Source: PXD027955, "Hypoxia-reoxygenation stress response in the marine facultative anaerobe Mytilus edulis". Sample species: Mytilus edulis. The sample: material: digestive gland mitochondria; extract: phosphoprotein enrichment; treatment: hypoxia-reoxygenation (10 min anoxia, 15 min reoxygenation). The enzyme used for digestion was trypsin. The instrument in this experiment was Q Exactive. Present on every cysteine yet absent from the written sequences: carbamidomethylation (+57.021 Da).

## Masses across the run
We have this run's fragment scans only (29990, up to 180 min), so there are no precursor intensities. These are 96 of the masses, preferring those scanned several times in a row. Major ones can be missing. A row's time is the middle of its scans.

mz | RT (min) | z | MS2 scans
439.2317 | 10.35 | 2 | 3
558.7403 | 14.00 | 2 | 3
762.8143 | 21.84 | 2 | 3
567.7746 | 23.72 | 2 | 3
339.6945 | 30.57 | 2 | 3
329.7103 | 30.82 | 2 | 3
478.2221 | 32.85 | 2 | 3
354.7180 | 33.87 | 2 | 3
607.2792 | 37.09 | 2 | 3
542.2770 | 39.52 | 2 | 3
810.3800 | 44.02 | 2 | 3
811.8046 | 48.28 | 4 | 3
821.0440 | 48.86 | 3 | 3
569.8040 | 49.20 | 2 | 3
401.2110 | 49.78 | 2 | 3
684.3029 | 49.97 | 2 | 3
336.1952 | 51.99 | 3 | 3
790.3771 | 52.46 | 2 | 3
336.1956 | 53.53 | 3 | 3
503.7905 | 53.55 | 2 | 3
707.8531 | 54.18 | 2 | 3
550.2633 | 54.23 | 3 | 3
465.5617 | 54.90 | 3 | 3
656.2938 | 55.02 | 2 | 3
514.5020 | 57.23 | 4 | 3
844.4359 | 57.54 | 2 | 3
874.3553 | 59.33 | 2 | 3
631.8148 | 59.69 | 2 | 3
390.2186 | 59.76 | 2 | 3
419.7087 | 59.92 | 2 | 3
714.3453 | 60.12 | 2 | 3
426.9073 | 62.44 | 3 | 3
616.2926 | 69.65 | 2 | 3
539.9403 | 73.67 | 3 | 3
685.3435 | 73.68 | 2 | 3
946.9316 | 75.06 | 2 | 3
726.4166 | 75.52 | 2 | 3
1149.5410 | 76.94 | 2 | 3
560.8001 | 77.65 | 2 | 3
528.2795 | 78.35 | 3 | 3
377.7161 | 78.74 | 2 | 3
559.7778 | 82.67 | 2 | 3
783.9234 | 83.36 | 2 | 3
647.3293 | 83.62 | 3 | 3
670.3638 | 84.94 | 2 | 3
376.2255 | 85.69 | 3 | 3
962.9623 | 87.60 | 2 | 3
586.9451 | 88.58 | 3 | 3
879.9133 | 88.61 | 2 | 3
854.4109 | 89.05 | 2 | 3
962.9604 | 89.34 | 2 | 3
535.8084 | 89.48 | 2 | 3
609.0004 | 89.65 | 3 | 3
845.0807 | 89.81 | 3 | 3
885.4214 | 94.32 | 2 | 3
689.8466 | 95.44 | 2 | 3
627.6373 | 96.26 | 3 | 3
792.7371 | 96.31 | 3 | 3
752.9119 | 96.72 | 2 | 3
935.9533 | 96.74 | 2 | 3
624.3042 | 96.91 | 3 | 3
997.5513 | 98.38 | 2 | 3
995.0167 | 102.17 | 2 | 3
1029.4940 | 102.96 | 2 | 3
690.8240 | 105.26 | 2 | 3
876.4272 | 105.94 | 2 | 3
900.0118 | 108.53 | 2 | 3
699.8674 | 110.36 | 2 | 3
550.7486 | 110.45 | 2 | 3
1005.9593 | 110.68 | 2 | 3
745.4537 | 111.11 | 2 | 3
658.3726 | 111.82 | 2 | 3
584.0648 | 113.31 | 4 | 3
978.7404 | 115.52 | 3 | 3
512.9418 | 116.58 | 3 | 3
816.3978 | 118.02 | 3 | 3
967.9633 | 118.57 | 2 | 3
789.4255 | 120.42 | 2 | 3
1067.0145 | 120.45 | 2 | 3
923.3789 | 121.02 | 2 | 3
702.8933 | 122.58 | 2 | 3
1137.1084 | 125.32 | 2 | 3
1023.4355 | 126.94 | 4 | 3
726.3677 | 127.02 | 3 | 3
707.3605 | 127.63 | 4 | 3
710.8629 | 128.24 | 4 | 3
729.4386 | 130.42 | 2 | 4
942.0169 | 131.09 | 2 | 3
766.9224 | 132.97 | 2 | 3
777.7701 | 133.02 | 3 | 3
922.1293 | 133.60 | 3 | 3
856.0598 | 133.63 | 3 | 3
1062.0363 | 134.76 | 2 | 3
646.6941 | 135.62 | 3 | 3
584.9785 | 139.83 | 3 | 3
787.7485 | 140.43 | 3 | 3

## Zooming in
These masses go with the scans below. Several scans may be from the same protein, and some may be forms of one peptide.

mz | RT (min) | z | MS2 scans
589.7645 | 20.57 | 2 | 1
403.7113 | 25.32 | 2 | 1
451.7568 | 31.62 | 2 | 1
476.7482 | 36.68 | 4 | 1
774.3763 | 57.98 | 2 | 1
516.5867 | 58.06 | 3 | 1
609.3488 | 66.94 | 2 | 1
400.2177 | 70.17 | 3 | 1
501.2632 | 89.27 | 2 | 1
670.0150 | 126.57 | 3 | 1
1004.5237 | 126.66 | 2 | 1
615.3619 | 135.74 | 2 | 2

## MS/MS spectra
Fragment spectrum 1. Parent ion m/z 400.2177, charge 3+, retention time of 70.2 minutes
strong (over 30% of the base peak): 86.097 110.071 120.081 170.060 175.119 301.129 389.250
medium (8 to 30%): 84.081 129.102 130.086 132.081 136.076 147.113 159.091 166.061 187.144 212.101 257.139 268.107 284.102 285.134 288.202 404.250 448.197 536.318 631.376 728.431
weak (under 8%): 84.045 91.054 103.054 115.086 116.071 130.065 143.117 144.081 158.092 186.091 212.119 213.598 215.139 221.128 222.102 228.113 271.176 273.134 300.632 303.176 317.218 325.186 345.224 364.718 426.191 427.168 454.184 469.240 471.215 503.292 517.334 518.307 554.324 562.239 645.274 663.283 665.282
Top hit: WFHPNISGIK, 99%
Assigned peaks: {"147.113": "y1", "317.218": "y3", "404.250": "y4", "517.334": "y5", "631.376": "y6", "728.431": "y7", "364.718": "y7²⁺", "471.215": "b3", "129.102": "y1-H2O", "130.086": "y1-NH3", "665.282": "b5-NH3", "325.186": "int. PNI", "469.240": "int. PNISG", "84.081": "Imm-K-NH3", "86.097": "Imm-L/I", "110.071": "Imm-H", "120.081": "Imm-F", "159.091": "Imm-W"}

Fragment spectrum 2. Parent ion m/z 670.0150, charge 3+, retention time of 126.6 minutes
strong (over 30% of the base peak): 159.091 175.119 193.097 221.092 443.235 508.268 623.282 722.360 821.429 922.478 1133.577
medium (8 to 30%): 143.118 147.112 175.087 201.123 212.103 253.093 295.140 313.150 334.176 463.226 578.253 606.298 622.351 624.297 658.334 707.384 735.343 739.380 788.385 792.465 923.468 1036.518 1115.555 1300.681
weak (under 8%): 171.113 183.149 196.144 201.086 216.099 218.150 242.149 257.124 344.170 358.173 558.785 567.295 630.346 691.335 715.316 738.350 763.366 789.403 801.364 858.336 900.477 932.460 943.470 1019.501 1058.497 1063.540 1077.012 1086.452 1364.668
Top hit: GYIATQGALPNTVVDFWR, 99%
Assigned peaks: {"175.119": "y1", "508.268": "y3", "722.360": "y5", "821.429": "y6", "922.478": "y7", "1036.518": "y8", "1133.577": "y9", "567.295": "y9²⁺", "221.092": "b2", "334.176": "b3", "691.335": "b7", "344.170": "y2-NH3", "1019.501": "y8-NH3", "1115.555": "y9-H2O", "193.097": "a2", "201.123": "int. TV", "212.103": "int. PN", "216.099": "int. NT", "242.149": "int. GAL", "257.124": "int. QGA", "295.140": "int. PNT-H2O", "313.150": "int. PNT", "358.173": "int. ATQG", "159.091": "Imm-W"}

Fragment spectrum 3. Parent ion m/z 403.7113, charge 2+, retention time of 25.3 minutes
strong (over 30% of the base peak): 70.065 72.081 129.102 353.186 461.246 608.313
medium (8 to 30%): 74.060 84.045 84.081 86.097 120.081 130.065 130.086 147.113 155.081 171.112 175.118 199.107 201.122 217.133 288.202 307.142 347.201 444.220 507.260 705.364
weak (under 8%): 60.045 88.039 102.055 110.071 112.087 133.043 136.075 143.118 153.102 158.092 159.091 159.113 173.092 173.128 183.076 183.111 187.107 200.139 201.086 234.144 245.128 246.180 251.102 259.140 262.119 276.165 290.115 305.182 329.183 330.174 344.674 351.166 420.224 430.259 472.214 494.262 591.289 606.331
Top hit: TPFNATR, 99%
Assigned peaks: {"175.118": "y1", "276.165": "y2", "347.201": "y3", "461.246": "y4", "608.313": "y5", "705.364": "y6", "353.186": "y6²⁺", "199.107": "b2", "158.092": "y1-NH3", "259.140": "y2-NH3", "330.174": "y3-NH3", "444.220": "y4-NH3", "591.289": "y5-NH3", "344.674": "y6-NH3²⁺", "74.060": "a1", "171.112": "a2", "155.081": "int. AT-H2O", "173.092": "int. AT", "217.133": "int. PF-CO", "245.128": "int. PF", "262.119": "int. FN", "70.065": "Imm-P", "112.087": "Imm-R-NH3", "120.081": "Imm-F"}

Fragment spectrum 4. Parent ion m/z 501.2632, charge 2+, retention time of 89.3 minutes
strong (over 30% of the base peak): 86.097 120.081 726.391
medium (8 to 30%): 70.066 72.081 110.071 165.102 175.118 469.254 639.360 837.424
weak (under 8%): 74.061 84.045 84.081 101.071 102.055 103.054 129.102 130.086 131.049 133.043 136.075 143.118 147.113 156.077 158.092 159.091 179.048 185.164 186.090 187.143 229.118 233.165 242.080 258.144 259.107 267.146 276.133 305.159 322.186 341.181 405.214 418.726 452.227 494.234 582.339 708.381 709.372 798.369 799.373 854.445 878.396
Top hit: FQSGLFFR, 99%
Assigned peaks: {"175.118": "y1", "322.186": "y2", "469.254": "y3", "582.339": "y4", "639.360": "y5", "726.391": "y6", "854.445": "y7", "276.133": "b2", "158.092": "y1-NH3", "305.159": "y2-NH3", "452.227": "y3-NH3", "708.381": "y6-H2O", "709.372": "y6-NH3", "837.424": "y7-NH3", "418.726": "y7-H2O²⁺", "259.107": "b2-NH3", "258.144": "int. SGL", "405.214": "int. SGLF", "84.045": "Imm-Q-NH3", "86.097": "Imm-L/I", "101.071": "Imm-Q", "120.081": "Imm-F"}

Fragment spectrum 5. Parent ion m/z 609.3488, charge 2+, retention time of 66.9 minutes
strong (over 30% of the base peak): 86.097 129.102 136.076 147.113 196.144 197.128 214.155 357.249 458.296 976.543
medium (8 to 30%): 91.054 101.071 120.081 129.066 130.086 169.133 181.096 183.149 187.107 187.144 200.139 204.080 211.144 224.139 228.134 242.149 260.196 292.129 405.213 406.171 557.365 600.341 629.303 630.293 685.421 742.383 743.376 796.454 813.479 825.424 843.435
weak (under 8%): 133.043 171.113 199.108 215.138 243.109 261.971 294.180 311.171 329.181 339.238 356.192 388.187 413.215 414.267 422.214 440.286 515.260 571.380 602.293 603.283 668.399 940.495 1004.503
Top hit: QIYQNITPLK, 99%
Assigned peaks: {"147.113": "y1", "260.196": "y2", "357.249": "y3", "458.296": "y4", "571.380": "y5", "685.421": "y6", "813.479": "y7", "976.543": "y8", "242.149": "b2", "405.213": "b3", "129.102": "y1-H2O", "130.086": "y1-NH3", "339.238": "y3-H2O", "440.286": "y4-H2O", "668.399": "y6-NH3", "796.454": "y7-NH3", "224.139": "b2-H2O", "388.187": "b3-NH3", "515.260": "b4-H2O", "629.303": "b5-H2O", "630.293": "b5-NH3", "742.383": "b6-H2O", "743.376": "b6-NH3", "843.435": "b7-H2O", "101.071": "a1", "214.155": "a2", "600.341": "p-H2O²⁺", "171.113": "int. TP-CO", "181.096": "int. TP-H2O", "183.149": "int. PL-CO", "187.144": "int. IT-CO", "197.128": "int. IT-H2O", "199.108": "int. TP", "200.139": "int. NI-CO", "211.144": "int. PL", "215.138": "int. IT", "228.134": "int. NI", "243.109": "int. QN", "292.129": "int. YQ", "311.171": "int. NIT-H2O", "329.181": "int. NIT", "356.192": "int. QNI", "406.171": "int. YQN", "86.097": "Imm-L/I", "136.076": "Imm-Y"}

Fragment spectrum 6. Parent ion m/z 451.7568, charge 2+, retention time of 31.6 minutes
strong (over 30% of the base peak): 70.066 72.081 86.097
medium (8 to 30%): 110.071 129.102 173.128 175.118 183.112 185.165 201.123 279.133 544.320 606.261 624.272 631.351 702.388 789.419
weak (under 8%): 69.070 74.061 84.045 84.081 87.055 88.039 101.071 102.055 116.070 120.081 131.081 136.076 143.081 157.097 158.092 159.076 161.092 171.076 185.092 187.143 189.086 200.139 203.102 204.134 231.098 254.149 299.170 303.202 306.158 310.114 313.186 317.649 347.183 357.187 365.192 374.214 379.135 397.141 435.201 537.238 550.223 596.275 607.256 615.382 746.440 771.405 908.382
Top hit: ISASGLQAR, 99%
Assigned peaks: {"175.118": "y1", "374.214": "y3", "544.320": "y5", "631.351": "y6", "702.388": "y7", "789.419": "y8", "201.123": "b2", "158.092": "y1-NH3", "357.187": "y3-NH3", "771.405": "y8-H2O", "183.112": "b2-H2O", "254.149": "b3-H2O", "173.128": "a2", "299.170": "int. GLQ", "313.186": "int. LQA", "84.045": "Imm-Q-NH3", "86.097": "Imm-L/I", "101.071": "Imm-Q"}

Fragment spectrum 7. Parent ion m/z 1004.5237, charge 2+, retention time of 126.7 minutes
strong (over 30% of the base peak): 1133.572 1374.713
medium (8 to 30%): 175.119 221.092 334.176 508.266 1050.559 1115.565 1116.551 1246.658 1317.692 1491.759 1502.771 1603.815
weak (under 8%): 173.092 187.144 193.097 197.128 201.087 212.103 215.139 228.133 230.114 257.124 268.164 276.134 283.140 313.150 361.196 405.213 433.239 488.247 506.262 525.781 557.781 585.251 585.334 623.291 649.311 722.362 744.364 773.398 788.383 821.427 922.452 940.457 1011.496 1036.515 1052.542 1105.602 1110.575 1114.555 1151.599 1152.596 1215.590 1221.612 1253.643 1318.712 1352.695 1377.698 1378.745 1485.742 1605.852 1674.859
The same neutral mass as scan 2, in a different charge state and at about the same time. Shared peaks include scan 2's b2, b3, y1, y3, y5, y6, y8 and y9.
Top hit: GYIATQGALPNTVVDFWR, 90%
Assigned peaks: {"175.119": "y1", "361.196": "y2", "508.266": "y3", "623.291": "y4", "722.362": "y5", "821.427": "y6", "1036.515": "y8", "1133.572": "y9", "1246.658": "y10", "1317.692": "y11", "1374.713": "y12", "1502.771": "y13", "1603.815": "y14", "1674.859": "y15", "221.092": "b2", "334.176": "b3", "405.213": "b4", "506.262": "b5", "1115.565": "y9-H2O", "1116.551": "y9-NH3", "1485.742": "y13-NH3", "488.247": "b5-H2O", "744.364": "b8-H2O", "193.097": "a2", "173.092": "int. AT", "212.103": "int. PN", "230.114": "int. TQ", "257.124": "int. QGA", "313.150": "int. PNT"}
Another precursor seems to contribute: ELPDEDKIELAVINPAYVM(+15.99)GPVINGSQCTSLEIVKR/4 at m/z 1004.27, with b8 940.457, y9 1105.602, b12 1352.695, y13 1491.759

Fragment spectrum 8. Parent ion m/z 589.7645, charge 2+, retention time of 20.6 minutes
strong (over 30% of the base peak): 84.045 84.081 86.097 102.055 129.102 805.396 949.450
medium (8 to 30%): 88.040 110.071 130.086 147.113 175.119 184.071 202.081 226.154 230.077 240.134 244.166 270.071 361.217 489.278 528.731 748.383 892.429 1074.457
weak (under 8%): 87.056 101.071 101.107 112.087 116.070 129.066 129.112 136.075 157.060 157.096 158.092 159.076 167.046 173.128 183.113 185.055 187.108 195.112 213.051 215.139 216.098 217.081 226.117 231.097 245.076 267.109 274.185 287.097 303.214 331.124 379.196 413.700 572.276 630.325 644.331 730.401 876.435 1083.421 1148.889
Top hit: NDGSGCVQSVR, 99%
Assigned peaks: {"175.119": "y1", "274.185": "y2", "361.217": "y3", "489.278": "y4", "748.383": "y6", "805.396": "y7", "892.429": "y8", "949.450": "y9", "230.077": "b2", "287.097": "b3", "158.092": "y1-NH3", "213.051": "b2-NH3", "270.071": "b3-NH3", "87.056": "a1", "202.081": "a2", "84.045": "Imm-Q-NH3", "88.040": "Imm-D", "101.071": "Imm-Q", "112.087": "Imm-R-NH3", "129.112": "Imm-R"}

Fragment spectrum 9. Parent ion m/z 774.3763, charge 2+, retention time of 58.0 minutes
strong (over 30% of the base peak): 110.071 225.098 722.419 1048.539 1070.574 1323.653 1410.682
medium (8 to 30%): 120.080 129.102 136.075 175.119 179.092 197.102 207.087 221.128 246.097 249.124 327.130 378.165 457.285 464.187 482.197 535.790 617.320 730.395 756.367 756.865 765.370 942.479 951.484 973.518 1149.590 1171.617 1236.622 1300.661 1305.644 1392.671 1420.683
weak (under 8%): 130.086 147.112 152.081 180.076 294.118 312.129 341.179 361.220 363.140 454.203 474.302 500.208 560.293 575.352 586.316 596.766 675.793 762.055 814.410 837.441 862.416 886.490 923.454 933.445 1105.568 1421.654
Top hit: HSSSTPNDFTLSVR, 99%
Assigned peaks: {"175.119": "y1", "361.220": "y3", "474.302": "y4", "575.352": "y5", "722.419": "y6", "837.441": "y7", "951.484": "y8", "1048.539": "y9", "1149.590": "y10", "1236.622": "y11", "1323.653": "y12", "1410.682": "y13", "225.098": "b2", "312.129": "b3", "500.208": "b5", "1305.644": "y12-H2O", "1392.671": "y13-H2O", "207.087": "b2-H2O", "294.118": "b3-H2O", "482.197": "b5-H2O", "197.102": "a2", "765.370": "p-H2O²⁺", "221.128": "int. FT-CO", "249.124": "int. FT", "327.130": "int. PND", "110.071": "Imm-H", "120.080": "Imm-F"}

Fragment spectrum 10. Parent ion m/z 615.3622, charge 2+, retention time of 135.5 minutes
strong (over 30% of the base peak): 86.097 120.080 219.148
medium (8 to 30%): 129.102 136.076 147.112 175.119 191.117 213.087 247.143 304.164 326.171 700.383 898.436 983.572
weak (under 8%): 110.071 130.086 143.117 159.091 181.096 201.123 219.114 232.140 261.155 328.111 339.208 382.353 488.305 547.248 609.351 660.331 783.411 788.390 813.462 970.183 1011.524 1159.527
Top hit: FVGLLPDLLDK, 99%
Assigned peaks: {"147.112": "y1", "488.305": "y4", "700.383": "y6", "813.462": "y7", "983.572": "y9", "247.143": "b2", "304.164": "b3", "129.102": "y1-H2O", "130.086": "y1-NH3", "219.148": "a2", "213.087": "int. PD", "326.171": "int. LPD", "86.097": "Imm-L/I", "120.080": "Imm-F"}

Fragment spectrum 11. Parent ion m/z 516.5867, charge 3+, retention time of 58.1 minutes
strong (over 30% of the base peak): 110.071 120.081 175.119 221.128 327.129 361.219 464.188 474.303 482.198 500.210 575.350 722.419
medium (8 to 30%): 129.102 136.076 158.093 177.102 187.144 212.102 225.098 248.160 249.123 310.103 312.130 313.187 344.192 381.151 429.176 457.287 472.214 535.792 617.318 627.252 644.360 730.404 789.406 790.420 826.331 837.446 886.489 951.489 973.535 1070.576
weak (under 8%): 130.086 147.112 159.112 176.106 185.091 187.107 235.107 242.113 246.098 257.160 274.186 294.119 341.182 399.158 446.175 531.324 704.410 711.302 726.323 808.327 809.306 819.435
Same neutral mass as scan 9, in a different charge state and at about the same time. Recurring here: that scan's b5, y1, y3, y4, y5, y6, y7 and y8.
Top hit: HSSSTPNDFTLSVR, 99%
Assigned peaks: {"175.119": "y1", "274.186": "y2", "361.219": "y3", "474.303": "y4", "575.350": "y5", "722.419": "y6", "837.446": "y7", "951.489": "y8", "225.098": "b2", "312.130": "b3", "399.158": "b4", "500.210": "b5", "711.302": "b7", "826.331": "b8", "158.093": "y1-NH3", "257.160": "y2-NH3", "344.192": "y3-NH3", "704.410": "y6-H2O", "819.435": "y7-H2O", "294.119": "b3-H2O", "381.151": "b4-H2O", "482.198": "b5-H2O", "808.327": "b8-H2O", "809.306": "b8-NH3", "472.214": "a5", "159.112": "int. SV-CO", "187.107": "int. SV", "212.102": "int. PN", "221.128": "int. FT-CO", "249.123": "int. FT", "327.129": "int. PND", "110.071": "Imm-H", "120.081": "Imm-F"}

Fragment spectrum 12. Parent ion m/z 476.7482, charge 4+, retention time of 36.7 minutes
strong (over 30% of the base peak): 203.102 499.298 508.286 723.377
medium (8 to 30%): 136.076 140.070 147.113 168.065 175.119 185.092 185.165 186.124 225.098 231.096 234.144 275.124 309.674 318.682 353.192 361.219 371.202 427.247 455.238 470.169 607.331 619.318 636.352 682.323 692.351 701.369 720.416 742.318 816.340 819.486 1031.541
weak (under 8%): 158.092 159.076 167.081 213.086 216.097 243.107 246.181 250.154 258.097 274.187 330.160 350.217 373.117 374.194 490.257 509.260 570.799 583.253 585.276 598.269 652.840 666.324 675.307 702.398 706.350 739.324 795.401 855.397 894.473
Top hit: TESGKPPCDLVLVHHSK, 99%
Assigned peaks: {"147.113": "y1", "234.144": "y2", "371.202": "y3", "607.331": "y5", "720.416": "y6", "819.486": "y7", "652.840": "y11²⁺", "701.369": "y12²⁺", "231.096": "b2", "353.192": "y3-H2O", "490.257": "y4-H2O", "702.398": "y6-H2O", "692.351": "y12-H2O²⁺", "213.086": "b2-H2O", "203.102": "a2", "350.217": "int. LVH", "373.117": "int. PCD", "374.194": "int. VHH", "470.169": "int. PPCD", "583.253": "int. PPCDL", "682.323": "int. PPCDLV"}

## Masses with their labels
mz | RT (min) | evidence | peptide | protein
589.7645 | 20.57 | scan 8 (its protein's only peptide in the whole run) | NDGSGCVQSVR | Inactive rhomboid protein 1 (A0A8S3REQ1) (rests on one peptide)
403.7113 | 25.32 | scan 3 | TPFNATR | Tyrosine-protein phosphatase non-receptor type (A0A8S3PZ24)
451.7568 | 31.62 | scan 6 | ISASGLQAR | Tyrosine-protein phosphatase non-receptor type (A0A8S3PZ24)
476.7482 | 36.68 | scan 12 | TESGKPPCDLVLVHHSK | Uncharacterized protein (A0A8S3QQS4)
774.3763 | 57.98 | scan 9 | HSSSTPNDFTLSVR | Tyrosine-protein phosphatase non-receptor type (A0A8S3PZ24)
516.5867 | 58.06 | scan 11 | HSSSTPNDFTLSVR | Tyrosine-protein phosphatase non-receptor type (A0A8S3PZ24)
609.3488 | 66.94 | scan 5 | QIYQNITPLK | Tyrosine-protein phosphatase non-receptor type (A0A8S3PZ24)
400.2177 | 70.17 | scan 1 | WFHPNISGIK | Tyrosine-protein phosphatase non-receptor type (A0A8S3PZ24)
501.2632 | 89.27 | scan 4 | FQSGLFFR | Uncharacterized protein (A0A8S3QQS4)
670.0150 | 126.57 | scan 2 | GYIATQGALPNTVVDFWR | Tyrosine-protein phosphatase non-receptor type (A0A8S3PZ24)
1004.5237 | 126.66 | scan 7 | GYIATQGALPNTVVDFWR | Tyrosine-protein phosphatase non-receptor type (A0A8S3PZ24)
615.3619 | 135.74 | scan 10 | FVGLLPDLLDK | Uncharacterized protein (A0A8S3QQS4)

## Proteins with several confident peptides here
- Scans 1, 2, 3, 5, 6, 7, 9 and 11: 6 peptides of Tyrosine-protein phosphatase non-receptor type (MEDL_4107, A0A8S3PZ24). These scans cover residues 28-37, 55-68, 228-234, 273-281, 374-391 and 647-656 of its 660 residues.
- Scans 4, 10 and 12: 3 peptides of Uncharacterized protein (MEDL_13705, A0A8S3QQS4). These scans cover residues 49-59, 337-353 and 419-426 of its 485 residues.